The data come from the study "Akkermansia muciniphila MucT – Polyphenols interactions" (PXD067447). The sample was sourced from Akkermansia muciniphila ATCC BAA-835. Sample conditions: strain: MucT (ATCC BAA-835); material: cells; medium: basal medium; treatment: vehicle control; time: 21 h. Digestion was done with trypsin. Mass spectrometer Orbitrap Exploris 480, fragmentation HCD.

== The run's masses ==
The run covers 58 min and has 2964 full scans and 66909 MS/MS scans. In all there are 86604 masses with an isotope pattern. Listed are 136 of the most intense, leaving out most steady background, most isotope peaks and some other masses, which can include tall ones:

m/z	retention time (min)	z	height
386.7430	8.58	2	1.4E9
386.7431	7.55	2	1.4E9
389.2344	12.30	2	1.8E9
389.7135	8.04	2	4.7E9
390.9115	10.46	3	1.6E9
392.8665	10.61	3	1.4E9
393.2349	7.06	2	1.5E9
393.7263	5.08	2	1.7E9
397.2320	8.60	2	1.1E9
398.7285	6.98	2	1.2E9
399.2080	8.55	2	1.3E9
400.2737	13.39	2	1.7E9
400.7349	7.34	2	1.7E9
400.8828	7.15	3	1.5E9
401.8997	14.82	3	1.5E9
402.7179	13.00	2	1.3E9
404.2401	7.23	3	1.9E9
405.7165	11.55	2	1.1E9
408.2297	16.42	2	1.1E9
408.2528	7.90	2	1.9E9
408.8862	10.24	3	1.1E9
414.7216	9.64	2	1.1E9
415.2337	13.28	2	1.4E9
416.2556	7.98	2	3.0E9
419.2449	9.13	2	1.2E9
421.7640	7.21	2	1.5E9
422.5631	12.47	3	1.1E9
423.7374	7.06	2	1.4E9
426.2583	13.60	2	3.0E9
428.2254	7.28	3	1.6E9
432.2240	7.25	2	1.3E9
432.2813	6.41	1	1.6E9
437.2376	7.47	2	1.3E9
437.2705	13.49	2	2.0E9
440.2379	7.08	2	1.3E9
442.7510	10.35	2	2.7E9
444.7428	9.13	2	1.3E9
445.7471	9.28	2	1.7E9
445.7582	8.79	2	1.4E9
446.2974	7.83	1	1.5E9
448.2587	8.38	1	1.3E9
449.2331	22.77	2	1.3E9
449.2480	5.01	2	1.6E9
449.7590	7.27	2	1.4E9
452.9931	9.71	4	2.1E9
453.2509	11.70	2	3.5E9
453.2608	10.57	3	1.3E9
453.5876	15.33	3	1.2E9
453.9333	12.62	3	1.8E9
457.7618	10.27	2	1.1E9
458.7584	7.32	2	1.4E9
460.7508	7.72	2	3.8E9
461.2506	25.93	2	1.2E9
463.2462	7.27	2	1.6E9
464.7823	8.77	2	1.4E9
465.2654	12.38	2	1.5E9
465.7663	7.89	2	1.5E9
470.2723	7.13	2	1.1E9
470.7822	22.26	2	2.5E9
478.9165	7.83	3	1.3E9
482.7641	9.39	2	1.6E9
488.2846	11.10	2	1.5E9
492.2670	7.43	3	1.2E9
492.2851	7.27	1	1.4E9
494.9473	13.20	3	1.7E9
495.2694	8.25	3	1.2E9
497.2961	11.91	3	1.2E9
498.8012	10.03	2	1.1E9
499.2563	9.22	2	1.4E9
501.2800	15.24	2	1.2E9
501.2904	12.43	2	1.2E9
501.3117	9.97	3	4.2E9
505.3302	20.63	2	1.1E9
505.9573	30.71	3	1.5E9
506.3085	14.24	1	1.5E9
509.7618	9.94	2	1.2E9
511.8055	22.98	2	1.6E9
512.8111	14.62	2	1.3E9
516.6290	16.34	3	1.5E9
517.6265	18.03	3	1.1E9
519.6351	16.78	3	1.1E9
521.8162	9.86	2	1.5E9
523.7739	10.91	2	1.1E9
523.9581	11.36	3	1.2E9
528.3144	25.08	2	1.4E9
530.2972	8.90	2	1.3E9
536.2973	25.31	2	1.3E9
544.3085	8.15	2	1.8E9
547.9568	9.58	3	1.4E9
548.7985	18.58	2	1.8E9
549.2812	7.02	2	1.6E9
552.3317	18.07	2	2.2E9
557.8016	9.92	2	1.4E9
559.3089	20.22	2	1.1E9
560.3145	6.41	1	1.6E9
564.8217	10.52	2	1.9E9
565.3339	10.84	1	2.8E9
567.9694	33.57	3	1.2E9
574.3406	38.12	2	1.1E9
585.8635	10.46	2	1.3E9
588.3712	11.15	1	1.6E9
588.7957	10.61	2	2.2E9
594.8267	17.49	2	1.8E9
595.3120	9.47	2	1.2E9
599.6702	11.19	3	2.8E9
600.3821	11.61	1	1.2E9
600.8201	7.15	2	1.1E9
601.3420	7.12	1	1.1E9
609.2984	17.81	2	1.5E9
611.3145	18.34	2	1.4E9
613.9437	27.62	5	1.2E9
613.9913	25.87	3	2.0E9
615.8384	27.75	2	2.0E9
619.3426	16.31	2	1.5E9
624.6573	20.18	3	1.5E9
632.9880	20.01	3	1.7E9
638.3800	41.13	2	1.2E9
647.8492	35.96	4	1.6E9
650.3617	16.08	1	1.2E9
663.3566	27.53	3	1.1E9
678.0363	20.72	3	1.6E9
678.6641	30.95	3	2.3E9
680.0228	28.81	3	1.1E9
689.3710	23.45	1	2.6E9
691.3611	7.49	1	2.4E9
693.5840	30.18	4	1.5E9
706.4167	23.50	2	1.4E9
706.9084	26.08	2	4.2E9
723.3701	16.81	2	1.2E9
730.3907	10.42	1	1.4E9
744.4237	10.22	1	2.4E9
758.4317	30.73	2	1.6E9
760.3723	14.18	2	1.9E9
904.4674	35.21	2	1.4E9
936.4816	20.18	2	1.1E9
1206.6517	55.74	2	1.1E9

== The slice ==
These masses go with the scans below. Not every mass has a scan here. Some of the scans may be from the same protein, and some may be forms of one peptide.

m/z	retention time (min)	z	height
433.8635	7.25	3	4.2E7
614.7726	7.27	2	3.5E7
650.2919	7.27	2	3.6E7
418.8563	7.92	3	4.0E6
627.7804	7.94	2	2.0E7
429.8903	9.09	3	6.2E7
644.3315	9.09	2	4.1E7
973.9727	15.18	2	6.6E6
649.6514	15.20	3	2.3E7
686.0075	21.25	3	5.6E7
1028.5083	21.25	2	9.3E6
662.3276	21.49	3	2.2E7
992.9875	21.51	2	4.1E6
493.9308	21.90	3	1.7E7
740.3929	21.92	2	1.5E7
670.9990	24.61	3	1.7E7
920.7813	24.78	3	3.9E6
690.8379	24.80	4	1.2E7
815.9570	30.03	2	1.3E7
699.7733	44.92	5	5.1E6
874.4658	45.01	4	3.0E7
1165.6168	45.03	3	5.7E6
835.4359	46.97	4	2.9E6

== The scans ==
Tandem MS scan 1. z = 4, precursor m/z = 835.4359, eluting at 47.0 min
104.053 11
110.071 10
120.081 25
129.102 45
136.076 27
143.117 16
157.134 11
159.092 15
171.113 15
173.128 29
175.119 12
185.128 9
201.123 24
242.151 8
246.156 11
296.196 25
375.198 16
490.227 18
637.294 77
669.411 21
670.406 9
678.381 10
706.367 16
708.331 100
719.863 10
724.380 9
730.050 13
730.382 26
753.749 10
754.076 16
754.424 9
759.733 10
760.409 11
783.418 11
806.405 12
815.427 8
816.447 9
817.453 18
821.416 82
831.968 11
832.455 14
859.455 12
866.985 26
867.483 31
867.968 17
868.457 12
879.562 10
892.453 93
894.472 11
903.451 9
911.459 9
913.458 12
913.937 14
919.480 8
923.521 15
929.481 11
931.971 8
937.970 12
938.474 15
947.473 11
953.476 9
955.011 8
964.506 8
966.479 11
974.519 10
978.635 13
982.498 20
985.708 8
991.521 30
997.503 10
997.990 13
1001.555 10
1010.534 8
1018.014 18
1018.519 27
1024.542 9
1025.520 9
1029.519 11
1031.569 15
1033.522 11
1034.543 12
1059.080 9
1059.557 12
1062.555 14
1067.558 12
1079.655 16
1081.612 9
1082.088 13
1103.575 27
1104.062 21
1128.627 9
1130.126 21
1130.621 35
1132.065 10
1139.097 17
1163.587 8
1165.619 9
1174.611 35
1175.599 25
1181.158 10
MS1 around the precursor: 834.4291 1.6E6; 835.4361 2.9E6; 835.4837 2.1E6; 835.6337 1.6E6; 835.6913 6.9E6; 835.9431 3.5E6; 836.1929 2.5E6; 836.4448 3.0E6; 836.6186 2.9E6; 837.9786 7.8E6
Shortlist:
  LSIPEDKVFVNIEKYGNTSAAAVAIAFDEAR, 99%
Protein: Beta-ketoacyl-[acyl-carrier-protein] synthase III (fabH, B2UPJ0)
Assigned peaks: 120.081 is immonium F, 136.076 is immonium Y, 143.117 is AV-CO internal, 157.134 is AI-CO internal, 171.113 is AV internal, 173.128 is a2, 175.119 is y1, 185.128 is AI internal, 201.123 is b2, 242.151 is AAV internal, 246.156 is y2, 296.196 is b3-H2O, 375.198 is y3, 490.227 is y4, 637.294 is y5, 678.381 is b12^2, 708.331 is y6, 759.733 is b21^3, 783.418 is b7, 821.416 is y7, 892.453 is y8, 991.521 is y9, 1024.542 is b18^2, 1062.555 is y10, 1103.575 is b20^2, 1128.627 is b10, 1139.097 is b21^2, 1174.611 is b22^2

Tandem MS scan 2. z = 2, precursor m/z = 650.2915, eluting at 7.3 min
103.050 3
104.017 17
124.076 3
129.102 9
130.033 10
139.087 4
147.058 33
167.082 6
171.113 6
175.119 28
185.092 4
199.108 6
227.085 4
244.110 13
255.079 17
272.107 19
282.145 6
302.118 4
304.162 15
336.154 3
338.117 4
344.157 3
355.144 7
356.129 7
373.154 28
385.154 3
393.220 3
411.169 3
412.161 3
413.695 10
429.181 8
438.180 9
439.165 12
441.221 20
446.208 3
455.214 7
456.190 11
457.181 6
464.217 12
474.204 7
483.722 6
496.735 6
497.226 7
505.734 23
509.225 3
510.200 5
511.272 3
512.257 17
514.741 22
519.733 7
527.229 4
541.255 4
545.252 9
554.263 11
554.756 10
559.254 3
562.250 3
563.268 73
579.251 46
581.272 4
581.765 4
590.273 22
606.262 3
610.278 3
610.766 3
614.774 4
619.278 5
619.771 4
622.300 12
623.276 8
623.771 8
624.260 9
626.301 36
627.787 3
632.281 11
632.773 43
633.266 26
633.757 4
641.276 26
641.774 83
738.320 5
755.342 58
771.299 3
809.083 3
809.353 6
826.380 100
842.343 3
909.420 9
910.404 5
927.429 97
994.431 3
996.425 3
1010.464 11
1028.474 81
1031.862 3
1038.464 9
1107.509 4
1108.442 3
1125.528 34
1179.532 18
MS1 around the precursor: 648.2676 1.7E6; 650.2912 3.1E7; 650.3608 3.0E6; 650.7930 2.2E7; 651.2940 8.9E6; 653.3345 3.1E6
Shortlist:
  C[+71.0371]PTTAENAHER, 90%
Protein: Beta-ketoacyl-[acyl-carrier-protein] synthase III (fabH, B2UPJ0)
Assigned peaks: 147.058 is a1, 171.113 is PT-CO internal, 175.119 is y1, 199.108 is PT internal, 244.110 is a2, 272.107 is b2, 304.162 is y2, 355.144 is b3-H2O, 373.154 is b3, 413.695 is y7^2, 441.221 is y3, 446.208 is a4, 455.214 is y8-H2O^2, 456.190 is b4-H2O, 464.217 is y8^2, 474.204 is b4, 505.734 is y9-H2O^2, 512.257 is y4, 514.741 is y9^2, 527.229 is b5-H2O, 554.263 is y10-H2O^2, 554.756 is y10-NH3^2, 563.268 is y10^2, 626.301 is y5, 641.774 is p-NH3^2, 738.320 is y6-NH3, 755.342 is y6, 771.299 is b7-NH3, 809.353 is y7-NH3, 826.380 is y7, 842.343 is b8-NH3, 909.420 is y8-H2O, 910.404 is y8-NH3, 927.429 is y8, 996.425 is b9, 1010.464 is y9-H2O, 1028.474 is y9, 1107.509 is y10-H2O, 1108.442 is b10-NH3, 1125.528 is y10

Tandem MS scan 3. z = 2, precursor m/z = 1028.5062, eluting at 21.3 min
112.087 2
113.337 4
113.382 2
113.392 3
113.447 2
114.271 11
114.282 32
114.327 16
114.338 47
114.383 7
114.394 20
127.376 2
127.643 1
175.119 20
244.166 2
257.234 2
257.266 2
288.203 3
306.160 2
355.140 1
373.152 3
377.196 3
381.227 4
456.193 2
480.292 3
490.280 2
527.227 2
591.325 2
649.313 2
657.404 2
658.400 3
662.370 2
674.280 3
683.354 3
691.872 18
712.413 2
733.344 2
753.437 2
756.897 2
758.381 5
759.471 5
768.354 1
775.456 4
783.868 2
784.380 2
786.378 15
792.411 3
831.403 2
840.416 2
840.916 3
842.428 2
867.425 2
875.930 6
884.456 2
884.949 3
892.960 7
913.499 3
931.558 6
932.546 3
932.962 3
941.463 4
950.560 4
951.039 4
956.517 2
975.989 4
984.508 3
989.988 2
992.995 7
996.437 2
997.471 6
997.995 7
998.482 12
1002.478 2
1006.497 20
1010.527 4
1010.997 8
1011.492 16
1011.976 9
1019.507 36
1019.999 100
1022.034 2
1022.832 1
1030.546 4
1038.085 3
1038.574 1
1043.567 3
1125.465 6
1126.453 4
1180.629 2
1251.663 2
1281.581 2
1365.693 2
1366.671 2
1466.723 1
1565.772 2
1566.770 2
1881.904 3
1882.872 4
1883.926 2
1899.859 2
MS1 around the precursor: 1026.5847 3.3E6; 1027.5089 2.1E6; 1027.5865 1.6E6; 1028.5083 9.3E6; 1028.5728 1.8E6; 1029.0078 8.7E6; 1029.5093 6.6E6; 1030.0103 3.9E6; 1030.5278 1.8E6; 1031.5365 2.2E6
Compared with scan 2, the neutral mass is about 756.43 Da heavier. The peaks in common include scan 2's b3, b9 and y1. Moved by the same mass, divided by the ion's charge: scan 2's y8^2 to 842.428 (y15^2 here), y9^2 to 892.960 (y16^2 here).
Shortlist:
  C[+71.0371]PTTAENAHERLATLAMR, 70%
Protein: Beta-ketoacyl-[acyl-carrier-protein] synthase III (fabH, B2UPJ0), if the peptide is right
Assigned peaks: 112.087 is immonium R-NH3, 175.119 is y1, 306.160 is y2, 355.140 is b3-H2O, 373.152 is b3, 377.196 is y3, 456.193 is b4-H2O, 490.280 is y4, 527.227 is b5-H2O, 591.325 is y5, 662.370 is y6, 674.280 is b6, 683.354 is y12-NH3^2, 691.872 is y12^2, 733.344 is b13^2, 775.456 is y7, 783.868 is b14^2, 831.403 is b15-H2O^2, 840.416 is b15^2, 840.916 is b15^2 13C, 842.428 is y15^2, 867.425 is b16-NH3^2, 875.930 is b16^2, 884.456 is y16-NH3^2, 892.960 is y16^2, 931.558 is y8, 932.962 is y17-NH3^2, 941.463 is b17^2, 996.437 is b9, 1019.507 is p-H2O^2, 1019.999 is p-NH3^2, 1043.567 is y9-NH3, 1125.465 is b10, 1180.629 is y10-NH3, 1251.663 is y11-NH3, 1281.581 is b11, 1365.693 is y12-NH3, 1565.772 is y14-NH3, 1566.770 is y14-NH3 13C, 1881.904 is b17

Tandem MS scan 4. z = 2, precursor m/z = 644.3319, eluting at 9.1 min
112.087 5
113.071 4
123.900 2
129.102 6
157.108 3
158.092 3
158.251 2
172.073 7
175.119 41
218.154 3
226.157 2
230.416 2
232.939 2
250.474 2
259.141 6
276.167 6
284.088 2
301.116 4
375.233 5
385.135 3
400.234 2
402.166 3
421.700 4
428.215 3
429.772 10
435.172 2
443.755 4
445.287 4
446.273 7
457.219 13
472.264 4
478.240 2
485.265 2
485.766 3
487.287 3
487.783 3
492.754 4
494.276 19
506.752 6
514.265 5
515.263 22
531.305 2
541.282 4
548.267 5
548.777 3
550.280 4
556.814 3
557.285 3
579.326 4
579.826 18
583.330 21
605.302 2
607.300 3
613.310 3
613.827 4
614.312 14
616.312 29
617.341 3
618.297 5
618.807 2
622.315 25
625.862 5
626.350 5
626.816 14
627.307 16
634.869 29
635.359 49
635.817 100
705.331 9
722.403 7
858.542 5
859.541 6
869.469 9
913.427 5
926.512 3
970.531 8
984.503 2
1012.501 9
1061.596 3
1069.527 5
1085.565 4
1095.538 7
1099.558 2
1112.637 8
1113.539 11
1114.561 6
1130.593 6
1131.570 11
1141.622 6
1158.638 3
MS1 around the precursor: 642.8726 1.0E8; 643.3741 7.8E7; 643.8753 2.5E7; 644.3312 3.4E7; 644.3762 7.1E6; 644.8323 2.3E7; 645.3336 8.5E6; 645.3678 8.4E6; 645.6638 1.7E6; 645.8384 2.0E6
Shortlist:
  GNETFRHAVTR, 99%
Protein: Beta-ketoacyl-[acyl-carrier-protein] synthase III (fabH, B2UPJ0)
Assigned peaks: 112.087 is immonium R-NH3, 157.108 is y1-H2O, 158.092 is y1-NH3, 172.073 is b2, 175.119 is y1, 259.141 is y2-NH3, 276.167 is y2, 284.088 is b3-NH3, 301.116 is b3, 375.233 is y3, 385.135 is b4-NH3, 402.166 is b4, 421.700 is b7^2, 443.755 is y7^2, 446.273 is y4, 457.219 is b8^2, 485.265 is y8-H2O^2, 485.766 is y8-NH3^2, 494.276 is y8^2, 506.752 is b9^2, 548.267 is b10-H2O^2, 550.280 is y9-NH3^2, 557.285 is b10^2, 583.330 is y5, 607.300 is y10-NH3^2, 635.817 is p-NH3^2, 705.331 is b6, 722.403 is y6-NH3, 869.469 is y7-NH3, 913.427 is b8, 970.531 is y8-NH3, 984.503 is a9, 1012.501 is b9, 1095.538 is b10-H2O, 1099.558 is y9-NH3, 1113.539 is b10

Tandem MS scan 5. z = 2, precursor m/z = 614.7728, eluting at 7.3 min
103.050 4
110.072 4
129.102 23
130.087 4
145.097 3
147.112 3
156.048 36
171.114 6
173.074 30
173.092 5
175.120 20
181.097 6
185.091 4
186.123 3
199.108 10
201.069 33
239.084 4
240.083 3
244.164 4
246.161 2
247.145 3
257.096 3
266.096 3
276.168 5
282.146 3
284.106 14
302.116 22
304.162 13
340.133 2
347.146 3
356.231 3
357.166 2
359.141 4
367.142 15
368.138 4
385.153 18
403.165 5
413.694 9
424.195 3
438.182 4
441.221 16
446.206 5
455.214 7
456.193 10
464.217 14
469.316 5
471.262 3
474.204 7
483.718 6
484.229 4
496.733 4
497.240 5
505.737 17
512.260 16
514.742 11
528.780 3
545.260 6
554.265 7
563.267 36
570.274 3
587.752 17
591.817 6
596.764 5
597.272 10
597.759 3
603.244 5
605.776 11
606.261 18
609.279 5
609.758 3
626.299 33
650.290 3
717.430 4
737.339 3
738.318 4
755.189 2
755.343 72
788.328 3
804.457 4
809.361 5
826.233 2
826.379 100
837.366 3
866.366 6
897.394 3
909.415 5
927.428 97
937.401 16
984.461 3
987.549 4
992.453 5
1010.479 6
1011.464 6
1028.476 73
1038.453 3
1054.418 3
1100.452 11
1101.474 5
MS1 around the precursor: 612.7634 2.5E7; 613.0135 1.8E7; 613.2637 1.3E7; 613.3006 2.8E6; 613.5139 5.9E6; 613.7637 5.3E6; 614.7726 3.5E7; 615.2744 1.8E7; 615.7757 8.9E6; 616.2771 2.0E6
Against scan 2, this peptide measures about 71.04 Da lighter. The peaks in common include scan 2's y6, y7, y7^2, y8, y8^2, y9, y9^2 and y10^2. Moved by the same mass: that scan's b2 to 201.069, b3 to 302.116, b4 to 403.165.
Shortlist:
  CPTTAENAHER, 99%
Protein: Beta-ketoacyl-[acyl-carrier-protein] synthase III (fabH, B2UPJ0)
Assigned peaks: 110.072 is immonium H, 145.097 is TA-CO internal, 171.114 is PT-CO internal, 173.074 is a2, 173.092 is TA internal, 175.120 is y1, 181.097 is PT-H2O internal, 199.108 is PT internal, 201.069 is b2, 284.106 is b3-H2O, 302.116 is b3, 304.162 is y2, 385.153 is b4-H2O, 403.165 is b4, 413.694 is y7^2, 424.195 is y3-NH3, 441.221 is y3, 446.206 is a5, 455.214 is y8-H2O^2, 456.193 is b5-H2O, 464.217 is y8^2, 474.204 is b5, 505.737 is y9-H2O^2, 512.260 is y4, 514.742 is y9^2, 554.265 is y10-H2O^2, 563.267 is y10^2, 603.244 is b6, 606.261 is p-NH3^2, 609.279 is y5-NH3, 626.299 is y5, 737.339 is y6-H2O, 738.318 is y6-NH3, 755.343 is y6, 788.328 is b8, 809.361 is y7-NH3, 826.379 is y7, 909.415 is y8-H2O, 927.428 is y8, 1028.476 is y9, 1054.418 is b10

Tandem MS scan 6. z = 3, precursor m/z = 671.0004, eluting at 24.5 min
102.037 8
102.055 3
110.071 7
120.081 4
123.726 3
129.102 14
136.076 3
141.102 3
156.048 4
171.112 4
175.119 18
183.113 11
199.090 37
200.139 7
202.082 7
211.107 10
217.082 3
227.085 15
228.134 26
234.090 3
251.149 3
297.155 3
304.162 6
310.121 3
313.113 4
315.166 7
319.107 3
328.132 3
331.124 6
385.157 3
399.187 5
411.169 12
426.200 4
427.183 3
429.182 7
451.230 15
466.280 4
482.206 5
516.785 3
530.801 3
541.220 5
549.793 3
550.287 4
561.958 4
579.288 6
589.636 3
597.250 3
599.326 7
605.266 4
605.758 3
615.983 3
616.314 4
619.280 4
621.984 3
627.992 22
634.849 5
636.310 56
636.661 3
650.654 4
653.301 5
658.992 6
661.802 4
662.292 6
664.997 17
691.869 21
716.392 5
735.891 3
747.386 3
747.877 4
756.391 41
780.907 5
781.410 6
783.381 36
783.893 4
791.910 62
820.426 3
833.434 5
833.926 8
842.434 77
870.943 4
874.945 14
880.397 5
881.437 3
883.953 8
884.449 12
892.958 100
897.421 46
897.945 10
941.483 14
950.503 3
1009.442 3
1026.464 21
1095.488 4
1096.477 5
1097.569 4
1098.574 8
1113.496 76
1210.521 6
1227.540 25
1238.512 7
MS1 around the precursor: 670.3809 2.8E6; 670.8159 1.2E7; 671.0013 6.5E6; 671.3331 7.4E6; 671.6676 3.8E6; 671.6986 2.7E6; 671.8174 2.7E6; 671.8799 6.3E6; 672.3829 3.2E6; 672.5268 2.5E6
Shortlist:
  [+26.0157]-CPTTAENAHERLATLAMR, 55%
Protein: Beta-ketoacyl-[acyl-carrier-protein] synthase III (fabH, B2UPJ0), if the peptide is right
Assigned peaks: 102.037 is a1, 102.055 is immonium E, 110.071 is immonium H, 175.119 is y1, 199.090 is a2, 227.085 is b2, 310.121 is b3-H2O, 328.132 is b3, 411.169 is b4-H2O, 429.182 is b4, 466.280 is y8^2, 482.206 is b5-H2O, 530.801 is y9^2, 561.958 is y15^3, 599.326 is y10^2, 627.992 is y17^3, 634.849 is y11^2, 664.997 is p-H2O^3, 691.869 is y12^2, 747.386 is y13-H2O^2, 747.877 is y13-NH3^2, 756.391 is y13^2, 791.910 is y14^2, 833.434 is y15-H2O^2, 833.926 is y15-NH3^2, 842.434 is y15^2, 883.953 is y16-H2O^2, 884.449 is y16-NH3^2, 892.958 is y16^2, 941.483 is y17^2

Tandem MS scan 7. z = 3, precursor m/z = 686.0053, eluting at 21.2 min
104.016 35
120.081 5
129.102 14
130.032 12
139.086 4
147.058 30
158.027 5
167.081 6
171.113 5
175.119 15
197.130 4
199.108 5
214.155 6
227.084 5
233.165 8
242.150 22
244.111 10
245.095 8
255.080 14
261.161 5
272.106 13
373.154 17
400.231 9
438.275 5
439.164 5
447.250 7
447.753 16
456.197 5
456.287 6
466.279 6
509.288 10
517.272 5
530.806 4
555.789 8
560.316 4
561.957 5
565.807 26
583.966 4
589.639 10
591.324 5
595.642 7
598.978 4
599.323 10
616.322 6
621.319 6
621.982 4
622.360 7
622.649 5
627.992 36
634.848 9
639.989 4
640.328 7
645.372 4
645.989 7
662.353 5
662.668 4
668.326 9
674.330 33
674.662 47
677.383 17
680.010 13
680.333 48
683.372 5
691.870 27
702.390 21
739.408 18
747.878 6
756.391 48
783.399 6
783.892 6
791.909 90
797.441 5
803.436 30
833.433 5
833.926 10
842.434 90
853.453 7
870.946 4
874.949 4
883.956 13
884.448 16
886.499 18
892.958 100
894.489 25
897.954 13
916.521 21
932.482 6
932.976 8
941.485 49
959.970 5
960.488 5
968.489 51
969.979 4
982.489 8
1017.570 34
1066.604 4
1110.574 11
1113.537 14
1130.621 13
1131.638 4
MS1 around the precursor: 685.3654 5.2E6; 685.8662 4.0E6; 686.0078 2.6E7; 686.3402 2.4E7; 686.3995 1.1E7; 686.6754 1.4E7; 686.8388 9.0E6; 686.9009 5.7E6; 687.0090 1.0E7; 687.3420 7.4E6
Against scan 2, this peptide measures about 756.43 Da heavier. The peaks in common include that scan's b2, b3 and y1. Shifted by that mass, divided by the ion's charge: scan 2's y7^2 to 791.909 (y14^2 here), y8^2 to 842.434 (y15^2 here), y9^2 to 892.958 (y16^2 here), y10^2 to 941.485 (y17^2 here).
Shortlist:
  C[+71.0371]PTTAENAHERLATLAMR, 90%
Protein: Beta-ketoacyl-[acyl-carrier-protein] synthase III (fabH, B2UPJ0)
Assigned peaks: 147.058 is a1, 171.113 is PT-CO internal, 175.119 is y1, 199.108 is PT internal, 244.111 is a2, 272.106 is b2, 373.154 is b3, 466.279 is y8^2, 530.806 is y9^2, 561.957 is y15^3, 591.324 is y5, 595.642 is y16^3, 627.992 is y17^3, 634.848 is y11^2, 680.010 is p-H2O^3, 680.333 is p-NH3^3, 691.870 is y12^2, 747.878 is y13-NH3^2, 756.391 is y13^2, 783.399 is y14-NH3^2, 791.909 is y14^2, 833.433 is y15-H2O^2, 833.926 is y15-NH3^2, 842.434 is y15^2, 883.956 is y16-H2O^2, 884.448 is y16-NH3^2, 892.958 is y16^2, 932.482 is y17-H2O^2, 932.976 is y17-NH3^2, 941.485 is y17^2

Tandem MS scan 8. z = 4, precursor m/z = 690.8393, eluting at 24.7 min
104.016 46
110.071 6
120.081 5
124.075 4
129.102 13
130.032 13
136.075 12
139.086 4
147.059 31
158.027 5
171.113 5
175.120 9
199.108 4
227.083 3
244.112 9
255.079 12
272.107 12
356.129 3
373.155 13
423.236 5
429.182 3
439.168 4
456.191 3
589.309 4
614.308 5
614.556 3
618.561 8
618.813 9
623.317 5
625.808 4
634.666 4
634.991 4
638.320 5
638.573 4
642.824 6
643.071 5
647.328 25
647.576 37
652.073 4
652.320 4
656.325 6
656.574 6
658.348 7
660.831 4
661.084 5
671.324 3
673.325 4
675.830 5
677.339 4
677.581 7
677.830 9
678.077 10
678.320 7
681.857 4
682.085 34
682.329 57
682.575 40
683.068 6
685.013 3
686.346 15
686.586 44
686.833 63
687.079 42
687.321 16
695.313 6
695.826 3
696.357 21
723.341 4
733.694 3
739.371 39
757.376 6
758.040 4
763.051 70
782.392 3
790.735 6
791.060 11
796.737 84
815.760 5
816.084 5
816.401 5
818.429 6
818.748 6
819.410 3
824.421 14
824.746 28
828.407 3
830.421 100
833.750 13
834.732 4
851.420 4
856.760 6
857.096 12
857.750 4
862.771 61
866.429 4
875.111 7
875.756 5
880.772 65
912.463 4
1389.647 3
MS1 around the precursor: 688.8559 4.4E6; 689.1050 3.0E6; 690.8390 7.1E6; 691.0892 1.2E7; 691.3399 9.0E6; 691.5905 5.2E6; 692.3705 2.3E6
Relative to scan 7, this peptide measures about 704.33 Da heavier. Recurring here: that scan's b2, b3 and y1. Moved by the same mass, divided by the ion's charge: scan 7's y15^3 to 796.737 (y21^3 here), y16^3 to 830.421 (y22^3 here), y17^3 to 862.771 (y23^3 here).
Shortlist:
  C[+71.0371]PTTAENAHERLATLAMRGNETFR, 90%
Protein: Beta-ketoacyl-[acyl-carrier-protein] synthase III (fabH, B2UPJ0)
Assigned peaks: 110.071 is immonium H, 120.081 is immonium F, 147.059 is a1, 175.120 is y1, 244.112 is a2, 272.107 is b2, 373.155 is b3, 423.236 is y3, 456.191 is b4-H2O, 634.666 is y16^3, 647.328 is y23^4, 647.576 is y23^4 13C, 658.348 is y17^3, 686.346 is p-H2O^4, 686.586 is p-NH3^4, 686.833 is p-NH3^4 13C, 687.079 is p-NH3^4 13C2, 696.357 is y18^3, 723.341 is y6, 739.371 is y19^3, 763.051 is y20^3, 796.737 is y21^3, 830.421 is y22^3, 862.771 is y23^3

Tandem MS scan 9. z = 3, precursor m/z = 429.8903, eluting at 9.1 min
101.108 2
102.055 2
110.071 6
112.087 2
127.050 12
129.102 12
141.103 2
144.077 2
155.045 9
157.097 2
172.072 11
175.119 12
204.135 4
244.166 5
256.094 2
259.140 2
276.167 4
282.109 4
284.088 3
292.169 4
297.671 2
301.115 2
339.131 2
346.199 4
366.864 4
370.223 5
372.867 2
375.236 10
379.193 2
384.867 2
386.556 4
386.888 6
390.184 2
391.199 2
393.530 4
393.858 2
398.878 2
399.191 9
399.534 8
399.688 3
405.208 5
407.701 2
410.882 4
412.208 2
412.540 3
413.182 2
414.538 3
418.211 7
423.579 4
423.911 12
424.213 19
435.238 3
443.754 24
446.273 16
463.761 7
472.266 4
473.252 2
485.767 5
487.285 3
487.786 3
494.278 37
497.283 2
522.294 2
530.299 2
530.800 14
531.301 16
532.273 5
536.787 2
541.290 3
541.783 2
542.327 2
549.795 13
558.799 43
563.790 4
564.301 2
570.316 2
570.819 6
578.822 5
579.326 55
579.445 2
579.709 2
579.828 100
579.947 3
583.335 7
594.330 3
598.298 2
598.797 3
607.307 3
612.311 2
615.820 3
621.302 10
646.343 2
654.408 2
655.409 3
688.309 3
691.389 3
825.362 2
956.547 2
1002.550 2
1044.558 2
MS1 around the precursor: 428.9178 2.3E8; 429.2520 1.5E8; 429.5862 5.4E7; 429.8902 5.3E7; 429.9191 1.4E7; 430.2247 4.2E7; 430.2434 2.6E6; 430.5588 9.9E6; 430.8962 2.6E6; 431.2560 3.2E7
The same neutral mass as scan 4, in a different charge state and at about the same time. The peaks in common include scan 4's b3, y1, y2, y3, y4, y5, y7^2 and y8^2.
Shortlist:
  GNETFRHAVTR, 99%
Protein: Beta-ketoacyl-[acyl-carrier-protein] synthase III (fabH, B2UPJ0)
Assigned peaks: 102.055 is immonium E, 110.071 is immonium H, 112.087 is immonium R-NH3, 144.077 is a2, 155.045 is b2-NH3, 172.072 is b2, 175.119 is y1, 259.140 is y2-NH3, 276.167 is y2, 284.088 is b3-NH3, 292.169 is y5^2, 301.115 is b3, 370.223 is y6^2, 372.867 is y9^3, 375.236 is y3, 410.882 is y10^3, 413.182 is b7-NH3^2, 424.213 is p-NH3^3, 435.238 is y7-NH3^2, 443.754 is y7^2, 446.273 is y4, 485.767 is y8-NH3^2, 494.278 is y8^2, 549.795 is y9-H2O^2, 558.799 is y9^2, 583.335 is y5, 607.307 is y10-NH3^2, 615.820 is y10^2, 688.309 is b6-NH3, 825.362 is b7-NH3

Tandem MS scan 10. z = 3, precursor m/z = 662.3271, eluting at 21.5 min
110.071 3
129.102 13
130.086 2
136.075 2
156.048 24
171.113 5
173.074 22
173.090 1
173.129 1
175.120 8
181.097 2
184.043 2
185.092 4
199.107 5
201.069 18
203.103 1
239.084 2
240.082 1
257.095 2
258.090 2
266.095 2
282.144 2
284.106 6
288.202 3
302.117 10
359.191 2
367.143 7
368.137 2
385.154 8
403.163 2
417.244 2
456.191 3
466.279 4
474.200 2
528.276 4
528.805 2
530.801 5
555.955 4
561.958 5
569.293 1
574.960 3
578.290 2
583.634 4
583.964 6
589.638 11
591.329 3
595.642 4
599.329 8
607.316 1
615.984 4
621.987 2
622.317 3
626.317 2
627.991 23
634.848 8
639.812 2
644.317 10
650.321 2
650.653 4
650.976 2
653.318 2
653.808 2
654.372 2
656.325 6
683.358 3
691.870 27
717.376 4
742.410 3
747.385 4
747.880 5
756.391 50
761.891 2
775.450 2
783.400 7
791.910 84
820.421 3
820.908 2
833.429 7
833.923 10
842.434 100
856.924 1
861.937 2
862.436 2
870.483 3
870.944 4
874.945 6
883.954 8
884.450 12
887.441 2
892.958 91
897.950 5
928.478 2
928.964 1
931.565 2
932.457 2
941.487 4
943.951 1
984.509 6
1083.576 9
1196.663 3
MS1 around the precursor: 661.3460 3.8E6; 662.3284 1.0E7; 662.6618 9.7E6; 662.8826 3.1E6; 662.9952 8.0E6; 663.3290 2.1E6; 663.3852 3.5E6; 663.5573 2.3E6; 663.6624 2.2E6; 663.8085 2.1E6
Relative to scan 7, the neutral mass is about 71.03 Da lighter. Recurring here: scan 7's y13^2, y14^2, y15^2, y15^3, y16^2, y16^3, y17^2 and y17^3. Moved by the same mass: that scan's b2 to 201.069, b3 to 302.117.
Shortlist:
  CPTTAENAHERLATLAMR, 99%
Protein: Beta-ketoacyl-[acyl-carrier-protein] synthase III (fabH, B2UPJ0)
Assigned peaks: 110.071 is immonium H, 171.113 is PT-CO internal, 173.074 is a2, 173.090 is TA internal, 175.120 is y1, 181.097 is PT-H2O internal, 185.092 is TT-H2O internal, 199.107 is PT internal, 201.069 is b2, 203.103 is TT internal, 284.106 is b3-H2O, 302.117 is b3, 385.154 is b4-H2O, 403.163 is b4, 456.191 is b5-H2O, 466.279 is y8^2, 474.200 is b5, 530.801 is y9^2, 561.958 is y15^3, 591.329 is y5, 595.642 is y16^3, 599.329 is y10^2, 627.991 is y17^3, 634.848 is y11^2, 656.325 is p-H2O^3, 683.358 is y12-NH3^2, 691.870 is y12^2, 747.385 is y13-H2O^2, 747.880 is y13-NH3^2, 756.391 is y13^2, 775.450 is y7, 783.400 is y14-NH3^2, 791.910 is y14^2, 833.429 is y15-H2O^2, 833.923 is y15-NH3^2, 842.434 is y15^2, 883.954 is y16-H2O^2, 884.450 is y16-NH3^2, 892.958 is y16^2, 941.487 is y17^2
Probably co-isolated: KIVNQLPDELR (2+, m/z 662.88): 288.202 is y2, 417.244 is y3, 742.410 is y6, 984.509 is y8, 1083.576 is y9, 1196.663 is y10

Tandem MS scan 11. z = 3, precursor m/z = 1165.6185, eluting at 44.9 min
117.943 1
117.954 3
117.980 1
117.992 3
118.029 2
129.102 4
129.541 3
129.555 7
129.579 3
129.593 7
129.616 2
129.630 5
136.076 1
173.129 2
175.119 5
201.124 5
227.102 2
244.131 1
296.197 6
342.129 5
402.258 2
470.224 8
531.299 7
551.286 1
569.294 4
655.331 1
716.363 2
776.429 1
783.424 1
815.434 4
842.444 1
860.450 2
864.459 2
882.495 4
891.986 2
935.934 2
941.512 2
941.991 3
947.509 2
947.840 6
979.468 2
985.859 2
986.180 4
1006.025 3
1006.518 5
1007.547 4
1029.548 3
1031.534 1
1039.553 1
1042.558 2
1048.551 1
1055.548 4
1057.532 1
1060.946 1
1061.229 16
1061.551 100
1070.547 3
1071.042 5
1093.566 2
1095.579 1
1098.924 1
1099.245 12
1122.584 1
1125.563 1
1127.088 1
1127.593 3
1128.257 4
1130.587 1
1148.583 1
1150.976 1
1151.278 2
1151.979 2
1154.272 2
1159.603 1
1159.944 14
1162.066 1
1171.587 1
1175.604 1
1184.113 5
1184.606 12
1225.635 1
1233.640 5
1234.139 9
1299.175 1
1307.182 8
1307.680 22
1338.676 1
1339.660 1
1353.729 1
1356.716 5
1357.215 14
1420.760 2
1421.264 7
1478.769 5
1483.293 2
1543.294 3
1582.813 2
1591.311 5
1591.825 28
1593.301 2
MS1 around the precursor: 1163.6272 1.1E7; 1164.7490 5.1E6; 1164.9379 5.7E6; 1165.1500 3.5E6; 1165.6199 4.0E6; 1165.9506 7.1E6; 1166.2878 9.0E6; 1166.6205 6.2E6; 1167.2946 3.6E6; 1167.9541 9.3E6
Against scan 1, this peptide measures about 156.12 Da heavier. Recurring here: that scan's b2, b7 and y1. Moved by the same mass: scan 1's y8 to 1048.551 (y9 here).
Shortlist:
  LSIPEDKVFVNIEKYGNTSAAAVAIAFDEARR, 99%
Protein: Beta-ketoacyl-[acyl-carrier-protein] synthase III (fabH, B2UPJ0)
Assigned peaks: 136.076 is immonium Y, 173.129 is a2, 175.119 is y1, 201.124 is b2, 227.102 is PE internal, 244.131 is DK internal, 296.197 is b3-H2O, 342.129 is PED internal, 402.258 is y3, 470.224 is PEDK internal, 531.299 is y4, 569.294 is PEDKV internal, 655.331 is b6, 716.363 is PEDKVF internal, 783.424 is b7, 860.450 is y17^2, 882.495 is b8, 941.991 is y18^2, 1006.025 is y19^2, 1006.518 is y19^2 13C, 1029.548 is b9, 1031.534 is y9-NH3, 1048.551 is y9, 1061.551 is y20-H2O^2, 1070.547 is y20^2, 1071.042 is y20^2 13C, 1127.088 is y21^2, 1127.593 is y21^2 13C, 1130.587 is y10-NH3, 1159.603 is p-H2O^3, 1159.944 is p-NH3^3, 1175.604 is y22-NH3^2, 1184.113 is y22^2, 1184.606 is y22^2 13C, 1225.635 is b11-NH3, 1233.640 is y23^2, 1234.139 is y23^2 13C, 1307.182 is y24^2, 1307.680 is b25-NH3^2, 1356.716 is y25^2, 1357.215 is y25^2 13C, 1420.760 is y26^2, 1421.264 is y26^2 13C, 1582.813 is b30^2, 1591.311 is y29^2

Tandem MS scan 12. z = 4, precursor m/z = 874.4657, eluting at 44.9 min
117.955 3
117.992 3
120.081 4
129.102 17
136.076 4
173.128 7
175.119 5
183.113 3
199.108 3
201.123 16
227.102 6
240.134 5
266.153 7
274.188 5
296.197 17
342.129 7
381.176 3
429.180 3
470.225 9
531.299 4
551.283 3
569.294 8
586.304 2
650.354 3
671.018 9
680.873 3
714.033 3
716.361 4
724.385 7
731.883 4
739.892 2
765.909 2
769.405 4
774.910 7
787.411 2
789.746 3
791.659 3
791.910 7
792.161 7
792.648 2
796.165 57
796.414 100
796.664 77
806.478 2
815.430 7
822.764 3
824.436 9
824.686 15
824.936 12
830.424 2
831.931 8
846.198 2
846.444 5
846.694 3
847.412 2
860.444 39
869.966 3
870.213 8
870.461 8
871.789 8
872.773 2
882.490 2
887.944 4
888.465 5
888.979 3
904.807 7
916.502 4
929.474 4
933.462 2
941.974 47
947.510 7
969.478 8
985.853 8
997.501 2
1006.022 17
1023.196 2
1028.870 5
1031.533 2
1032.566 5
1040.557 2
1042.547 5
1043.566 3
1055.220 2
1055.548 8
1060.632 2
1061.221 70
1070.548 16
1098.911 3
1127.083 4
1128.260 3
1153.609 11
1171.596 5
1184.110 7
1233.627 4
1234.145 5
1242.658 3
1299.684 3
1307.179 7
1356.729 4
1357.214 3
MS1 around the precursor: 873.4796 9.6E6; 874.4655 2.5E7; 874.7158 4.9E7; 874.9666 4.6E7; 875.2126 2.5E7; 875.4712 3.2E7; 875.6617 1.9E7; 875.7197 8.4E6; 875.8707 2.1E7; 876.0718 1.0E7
Same neutral mass as scan 11, in a different charge state and at about the same time. Shared peaks include scan 11's y18^2, y19^2, y20^2, y21^2, y22^2, y23^2, y24^2 and y25^2.
Shortlist:
  LSIPEDKVFVNIEKYGNTSAAAVAIAFDEARR, 99%
Protein: Beta-ketoacyl-[acyl-carrier-protein] synthase III (fabH, B2UPJ0)
Assigned peaks: 120.081 is immonium F, 136.076 is immonium Y, 173.128 is a2, 175.119 is y1, 183.113 is b2-H2O, 199.108 is PE-CO internal, 201.123 is b2, 227.102 is PE internal, 266.153 is y4^2, 296.197 is b3-H2O, 342.129 is PED internal, 470.225 is PEDK internal, 531.299 is y4, 569.294 is PEDKV internal, 671.018 is y19^3, 680.873 is y13^2, 714.033 is y20^3, 716.361 is PEDKVF internal, 724.385 is y14^2, 765.909 is y15-H2O^2, 774.910 is y15^2, 789.746 is y22^3, 796.165 is y29^4, 796.414 is y29^4 13C, 796.664 is y29^4 13C2, 822.764 is y23^3, 824.436 is y30^4, 824.686 is y30^4 13C, 824.936 is y30^4 13C2, 831.931 is y16^2, 846.198 is y31^4, 846.444 is y31^4 13C, 846.694 is y31^4 13C2, 847.412 is y7-NH3, 860.444 is y17^2, 869.966 is p-H2O^4, 870.213 is p-NH3^4, 870.461 is p-NH3^4 13C, 871.789 is y24^3, 882.490 is b8, 904.807 is y25^3, 933.462 is y18-NH3^2, 941.974 is y18^2, 947.510 is y26^3, 985.853 is y27^3, 997.501 is y19-NH3^2, 1006.022 is y19^2, 1028.870 is y28^3, 1031.533 is y9-NH3, 1055.548 is b30^3, 1061.221 is y29^3, 1070.548 is y20^2, 1098.911 is y30^3, 1127.083 is y21^2, 1184.110 is y22^2, 1233.627 is y23^2, 1242.658 is b11, 1307.179 is y24^2, 1356.729 is y25^2

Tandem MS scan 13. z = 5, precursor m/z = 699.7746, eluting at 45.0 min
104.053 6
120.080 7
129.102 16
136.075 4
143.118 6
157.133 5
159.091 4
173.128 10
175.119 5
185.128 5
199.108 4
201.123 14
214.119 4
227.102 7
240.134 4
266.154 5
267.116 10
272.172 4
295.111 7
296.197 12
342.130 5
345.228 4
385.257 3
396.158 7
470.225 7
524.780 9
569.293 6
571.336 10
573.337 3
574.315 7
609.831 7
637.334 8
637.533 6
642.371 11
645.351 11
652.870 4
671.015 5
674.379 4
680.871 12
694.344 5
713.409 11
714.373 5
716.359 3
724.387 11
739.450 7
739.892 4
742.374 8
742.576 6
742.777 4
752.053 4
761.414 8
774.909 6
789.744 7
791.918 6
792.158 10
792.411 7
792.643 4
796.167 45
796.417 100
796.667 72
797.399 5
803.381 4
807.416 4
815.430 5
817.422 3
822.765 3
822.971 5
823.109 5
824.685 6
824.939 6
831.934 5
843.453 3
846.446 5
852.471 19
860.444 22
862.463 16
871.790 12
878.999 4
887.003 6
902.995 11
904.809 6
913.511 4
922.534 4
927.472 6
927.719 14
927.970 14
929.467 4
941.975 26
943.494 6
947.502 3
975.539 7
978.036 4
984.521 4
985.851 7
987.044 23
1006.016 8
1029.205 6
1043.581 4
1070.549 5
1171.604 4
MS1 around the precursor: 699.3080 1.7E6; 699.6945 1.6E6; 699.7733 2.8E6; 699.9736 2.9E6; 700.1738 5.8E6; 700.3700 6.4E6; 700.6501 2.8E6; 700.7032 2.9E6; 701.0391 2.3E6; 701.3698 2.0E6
The same neutral mass as scan 12, at another charge and at about the same time. Shared peaks include that scan's y19^3, y20^2, y22^3, y23^3, y24^3, y25^3, y26^3 and y27^3.
Shortlist:
  LSIPEDKVFVNIEKYGNTSAAAVAIAFDEARR, 99%
Protein: Beta-ketoacyl-[acyl-carrier-protein] synthase III (fabH, B2UPJ0)
Assigned peaks: 120.080 is immonium F, 136.075 is immonium Y, 173.128 is a2, 175.119 is y1, 201.123 is b2, 214.119 is AAA internal, 266.154 is y4^2, 296.197 is b3-H2O, 342.130 is PED internal, 470.225 is PEDK internal, 524.780 is y9^2, 569.293 is PEDKV internal, 574.315 is y10^2, 609.831 is y11^2, 645.351 is y12^2, 671.015 is y19^3, 680.871 is y13^2, 716.359 is PEDKVF internal, 724.387 is y14^2, 774.909 is y15^2, 789.744 is y22^3, 822.765 is y23^3, 831.934 is y16^2, 860.444 is y17^2, 871.790 is y24^3, 904.809 is y25^3, 941.975 is y18^2, 947.502 is y26^3, 985.851 is y27^3, 1006.016 is y19^2, 1070.549 is y20^2
Probably co-isolated: MYTPEFKNILTSTLDGLR (3+, m/z 700.37): 295.111 is b2, 396.158 is b3, 573.337 is y5, 674.379 is y6, 761.414 is y7, 862.463 is y8

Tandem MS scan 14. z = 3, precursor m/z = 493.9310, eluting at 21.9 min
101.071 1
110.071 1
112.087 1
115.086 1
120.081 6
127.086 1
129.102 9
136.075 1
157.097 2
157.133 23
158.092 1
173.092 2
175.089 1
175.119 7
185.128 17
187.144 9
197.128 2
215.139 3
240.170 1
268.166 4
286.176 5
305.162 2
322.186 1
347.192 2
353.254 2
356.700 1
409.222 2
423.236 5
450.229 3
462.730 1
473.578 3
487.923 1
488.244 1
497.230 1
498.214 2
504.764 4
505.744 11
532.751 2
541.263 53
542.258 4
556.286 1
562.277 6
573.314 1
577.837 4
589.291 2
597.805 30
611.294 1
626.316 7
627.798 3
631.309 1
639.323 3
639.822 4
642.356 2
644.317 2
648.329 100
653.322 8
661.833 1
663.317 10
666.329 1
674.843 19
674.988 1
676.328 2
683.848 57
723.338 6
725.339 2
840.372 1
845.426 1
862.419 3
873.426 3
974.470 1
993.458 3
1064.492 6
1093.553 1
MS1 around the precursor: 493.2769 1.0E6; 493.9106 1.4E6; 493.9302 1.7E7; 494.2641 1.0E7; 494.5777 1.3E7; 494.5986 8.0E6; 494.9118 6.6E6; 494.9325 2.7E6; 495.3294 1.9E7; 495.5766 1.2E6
Against scan 8, the neutral mass is about 1280.56 Da lighter. Shared peaks include that scan's y1, y3 and y6.
Shortlist:
  LATLAMRGNETFR, 99%
Protein: Beta-ketoacyl-[acyl-carrier-protein] synthase III (fabH, B2UPJ0)
Assigned peaks: 112.087 is immonium R-NH3, 120.081 is immonium F, 157.133 is a2, 158.092 is y1-NH3, 173.092 is AT internal, 175.119 is y1, 185.128 is b2, 187.144 is TL-CO internal, 197.128 is TL-H2O internal, 215.139 is TL internal, 268.166 is b3-H2O, 286.176 is b3, 305.162 is y2-NH3, 322.186 is y2, 423.236 is y3, 487.923 is p-H2O^3, 497.230 is y8-NH3^2, 505.744 is y8^2, 532.751 is y9-NH3^2, 541.263 is y9^2, 589.291 is y10-NH3^2, 597.805 is y10^2, 639.323 is y11-H2O^2, 639.822 is y11-NH3^2, 648.329 is y11^2, 674.843 is y12-H2O^2, 683.848 is y12^2, 723.338 is y6, 862.419 is y7-NH3, 993.458 is y8-NH3, 1064.492 is y9-NH3

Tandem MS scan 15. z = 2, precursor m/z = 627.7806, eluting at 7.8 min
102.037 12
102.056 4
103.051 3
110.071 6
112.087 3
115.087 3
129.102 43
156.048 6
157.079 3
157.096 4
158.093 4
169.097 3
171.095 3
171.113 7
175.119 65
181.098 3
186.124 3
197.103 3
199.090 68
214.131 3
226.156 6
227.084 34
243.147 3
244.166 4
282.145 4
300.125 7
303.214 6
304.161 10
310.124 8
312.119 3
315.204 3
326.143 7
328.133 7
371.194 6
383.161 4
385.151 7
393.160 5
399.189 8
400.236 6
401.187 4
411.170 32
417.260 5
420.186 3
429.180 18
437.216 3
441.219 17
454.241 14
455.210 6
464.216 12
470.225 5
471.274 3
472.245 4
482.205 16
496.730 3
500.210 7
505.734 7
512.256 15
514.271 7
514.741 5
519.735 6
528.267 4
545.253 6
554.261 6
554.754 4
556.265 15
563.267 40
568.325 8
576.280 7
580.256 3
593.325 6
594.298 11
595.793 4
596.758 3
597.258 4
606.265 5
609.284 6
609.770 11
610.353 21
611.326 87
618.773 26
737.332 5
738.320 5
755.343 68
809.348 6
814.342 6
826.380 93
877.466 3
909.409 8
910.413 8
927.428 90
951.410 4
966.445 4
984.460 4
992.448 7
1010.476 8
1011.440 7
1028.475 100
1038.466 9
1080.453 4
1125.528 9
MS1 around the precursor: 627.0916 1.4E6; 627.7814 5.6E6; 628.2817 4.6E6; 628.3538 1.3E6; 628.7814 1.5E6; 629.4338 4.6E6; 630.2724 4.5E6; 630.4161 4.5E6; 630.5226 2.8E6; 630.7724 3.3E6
Compared with scan 5, the neutral mass is about 26.02 Da heavier. Recurring here: scan 5's y4, y6, y7, y8, y8^2, y9, y9^2 and y10^2. Moved by the same mass: that scan's b2 to 227.084, b3 to 328.133, b4 to 429.180, b8 to 814.342.
Shortlist:
  [+26.0157]-CPTTAENAHER, 90%
Protein: Beta-ketoacyl-[acyl-carrier-protein] synthase III (fabH, B2UPJ0)
Assigned peaks: 102.037 is a1, 102.056 is immonium E, 110.071 is immonium H, 112.087 is immonium R-NH3, 158.093 is y1-NH3, 175.119 is y1, 199.090 is a2, 227.084 is b2, 304.161 is y2, 310.124 is b3-H2O, 328.133 is b3, 371.194 is PTTA internal, 401.187 is a4, 411.170 is b4-H2O, 429.180 is b4, 441.219 is y3, 455.210 is y8-H2O^2, 464.216 is y8^2, 482.205 is b5-H2O, 505.734 is y9-H2O^2, 512.256 is y4, 514.741 is y9^2, 554.261 is y10-H2O^2, 554.754 is y10-NH3^2, 563.267 is y10^2, 618.773 is p-H2O^2, 737.332 is y6-H2O, 738.320 is y6-NH3, 755.343 is y6, 809.348 is y7-NH3, 814.342 is b8, 826.380 is y7, 909.409 is y8-H2O, 910.413 is y8-H2O 13C, 927.428 is y8, 1011.440 is y9-NH3, 1028.475 is y9, 1125.528 is y10

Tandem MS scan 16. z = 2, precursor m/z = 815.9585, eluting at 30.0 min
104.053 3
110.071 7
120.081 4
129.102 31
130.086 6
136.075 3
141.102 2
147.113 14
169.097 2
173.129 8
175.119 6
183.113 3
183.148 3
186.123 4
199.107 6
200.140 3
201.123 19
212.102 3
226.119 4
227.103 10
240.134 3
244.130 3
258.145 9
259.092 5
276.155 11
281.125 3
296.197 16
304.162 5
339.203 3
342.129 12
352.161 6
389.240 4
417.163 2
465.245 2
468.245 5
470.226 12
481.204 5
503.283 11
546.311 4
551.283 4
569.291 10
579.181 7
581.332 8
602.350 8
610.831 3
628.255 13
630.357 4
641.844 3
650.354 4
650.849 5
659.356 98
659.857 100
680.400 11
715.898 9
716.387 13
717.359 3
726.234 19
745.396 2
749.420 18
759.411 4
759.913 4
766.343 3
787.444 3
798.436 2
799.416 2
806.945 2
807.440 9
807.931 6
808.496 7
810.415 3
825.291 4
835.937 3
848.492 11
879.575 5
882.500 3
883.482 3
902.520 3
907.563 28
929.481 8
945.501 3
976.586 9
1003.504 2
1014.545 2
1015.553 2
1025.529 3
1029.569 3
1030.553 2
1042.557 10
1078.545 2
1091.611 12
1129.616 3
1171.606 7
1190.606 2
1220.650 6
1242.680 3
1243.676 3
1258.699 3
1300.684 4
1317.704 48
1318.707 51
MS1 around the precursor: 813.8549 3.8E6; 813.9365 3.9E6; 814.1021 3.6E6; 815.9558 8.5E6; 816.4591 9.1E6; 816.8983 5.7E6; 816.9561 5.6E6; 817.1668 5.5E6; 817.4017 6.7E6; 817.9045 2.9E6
Relative to scan 11, the neutral mass is about 1863.93 Da lighter. Recurring here: that scan's b2, b8 and b9. Moved by the same mass, divided by the ion's charge: that scan's y29^2 to 659.356 (y11^2 here).
Shortlist:
  LSIPEDKVFVNIEK, 99%
Protein: Beta-ketoacyl-[acyl-carrier-protein] synthase III (fabH, B2UPJ0)
Assigned peaks: 120.081 is immonium F, 129.102 is y1-H2O, 130.086 is y1-NH3, 147.113 is y1, 173.129 is a2, 183.113 is b2-H2O, 199.107 is PE-CO internal, 201.123 is b2, 227.103 is PE internal, 244.130 is DK internal, 258.145 is y2-H2O, 276.155 is y2, 296.197 is b3-H2O, 342.129 is PED internal, 389.240 is y3, 470.226 is PEDK internal, 503.283 is y4, 546.311 is y9^2, 569.291 is PEDKV internal, 602.350 is y5, 610.831 is y10^2, 650.354 is y11-H2O^2, 650.849 is y11-NH3^2, 659.356 is y11^2, 659.857 is y11^2 13C, 715.898 is y12^2, 749.420 is y6, 759.411 is y13^2, 759.913 is y13^2 13C, 806.945 is p-H2O^2, 807.440 is p-NH3^2, 848.492 is y7, 882.500 is b8, 976.586 is y8, 1029.569 is b9, 1091.611 is y9, 1220.650 is y10, 1242.680 is b11, 1243.676 is b11 13C, 1300.684 is y11-NH3, 1317.704 is y11, 1318.707 is y11 13C

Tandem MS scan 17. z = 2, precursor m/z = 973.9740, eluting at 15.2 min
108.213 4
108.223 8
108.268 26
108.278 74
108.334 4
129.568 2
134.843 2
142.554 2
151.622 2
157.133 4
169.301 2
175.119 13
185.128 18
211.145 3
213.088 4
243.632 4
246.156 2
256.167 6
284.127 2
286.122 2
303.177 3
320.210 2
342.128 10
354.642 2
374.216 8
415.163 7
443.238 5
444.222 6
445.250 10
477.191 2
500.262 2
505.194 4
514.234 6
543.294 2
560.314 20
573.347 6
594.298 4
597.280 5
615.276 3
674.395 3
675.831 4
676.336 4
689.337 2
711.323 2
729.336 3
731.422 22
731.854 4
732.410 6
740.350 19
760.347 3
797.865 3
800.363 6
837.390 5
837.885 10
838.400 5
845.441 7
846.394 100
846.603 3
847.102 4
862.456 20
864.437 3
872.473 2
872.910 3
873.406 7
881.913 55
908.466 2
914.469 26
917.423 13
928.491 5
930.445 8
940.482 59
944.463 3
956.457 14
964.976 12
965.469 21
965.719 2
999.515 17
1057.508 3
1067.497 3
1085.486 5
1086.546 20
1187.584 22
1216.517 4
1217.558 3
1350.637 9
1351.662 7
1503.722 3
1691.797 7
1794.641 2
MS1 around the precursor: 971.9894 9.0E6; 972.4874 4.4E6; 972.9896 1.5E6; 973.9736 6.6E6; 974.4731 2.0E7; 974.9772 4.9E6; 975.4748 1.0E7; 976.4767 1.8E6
Shortlist:
  IAAPDEYTSHMGTKAAQR, 99%
Protein: Beta-ketoacyl-[acyl-carrier-protein] synthase III (fabH, B2UPJ0)
Assigned peaks: 157.133 is a2, 175.119 is y1, 185.128 is b2, 213.088 is PD internal, 256.167 is b3, 303.177 is y2, 342.128 is PDE internal, 374.216 is y3, 445.250 is y4, 500.262 is y9^2, 505.194 is PDEY internal, 573.347 is y5, 594.298 is y11^2, 597.280 is b6, 674.395 is y6, 675.831 is y12^2, 676.336 is y12^2 13C, 731.422 is y7, 731.854 is y13-NH3^2, 740.350 is y13^2, 760.347 is b7, 797.865 is y14^2, 837.390 is y15-H2O^2, 837.885 is y15-NH3^2, 845.441 is y8-NH3, 846.394 is y15^2, 862.456 is y8, 872.910 is y16-H2O^2, 873.406 is y16-NH3^2, 881.913 is y16^2, 917.423 is y17^2, 964.976 is p-H2O^2, 965.469 is p-NH3^2, 999.515 is y9, 1067.497 is b10-H2O, 1085.486 is b10, 1086.546 is y10, 1187.584 is y11, 1216.517 is b11, 1350.637 is y12, 1691.797 is y15

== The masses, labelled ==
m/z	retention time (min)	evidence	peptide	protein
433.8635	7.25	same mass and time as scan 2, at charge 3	C[+71.0371]PTTAENAHER	fabH
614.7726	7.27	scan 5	CPTTAENAHER	fabH
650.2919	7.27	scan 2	C[+71.0371]PTTAENAHER	fabH
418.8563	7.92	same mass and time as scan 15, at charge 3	[+26.0157]-CPTTAENAHER	fabH
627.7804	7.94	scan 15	[+26.0157]-CPTTAENAHER	fabH
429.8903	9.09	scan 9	GNETFRHAVTR	fabH
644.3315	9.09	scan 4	GNETFRHAVTR	fabH
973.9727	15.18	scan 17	IAAPDEYTSHMGTKAAQR	fabH
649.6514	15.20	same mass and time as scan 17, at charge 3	IAAPDEYTSHMGTKAAQR	fabH
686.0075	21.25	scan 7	C[+71.0371]PTTAENAHERLATLAMR	fabH
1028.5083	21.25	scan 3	C[+71.0371]PTTAENAHERLATLAMR (uncertain)	fabH, if the peptide is right
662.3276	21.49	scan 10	CPTTAENAHERLATLAMR	fabH
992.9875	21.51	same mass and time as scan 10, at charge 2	CPTTAENAHERLATLAMR	fabH
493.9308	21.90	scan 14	LATLAMRGNETFR	fabH
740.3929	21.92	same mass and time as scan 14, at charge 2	LATLAMRGNETFR	fabH
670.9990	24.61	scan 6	[+26.0157]-CPTTAENAHERLATLAMR (uncertain)	fabH, if the peptide is right
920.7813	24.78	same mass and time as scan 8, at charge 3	C[+71.0371]PTTAENAHERLATLAMRGNETFR	fabH
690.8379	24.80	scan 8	C[+71.0371]PTTAENAHERLATLAMRGNETFR	fabH
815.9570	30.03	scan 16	LSIPEDKVFVNIEK	fabH
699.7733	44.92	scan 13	LSIPEDKVFVNIEKYGNTSAAAVAIAFDEARR	fabH
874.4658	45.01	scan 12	LSIPEDKVFVNIEKYGNTSAAAVAIAFDEARR	fabH
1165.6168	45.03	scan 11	LSIPEDKVFVNIEKYGNTSAAAVAIAFDEARR	fabH
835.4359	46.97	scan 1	LSIPEDKVFVNIEKYGNTSAAAVAIAFDEAR	fabH

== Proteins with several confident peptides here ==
- Scans 1, 2, 4, 5, 7, 8, 9, 10, 11, 12, 13, 14, 15, 16 and 17: 9 peptides of Beta-ketoacyl-[acyl-carrier-protein] synthase III (fabH, B2UPJ0). These scans cover residues 55-72, 213-241 and 280-311 of its 339 residues. Scans 3 and 6 may belong here too.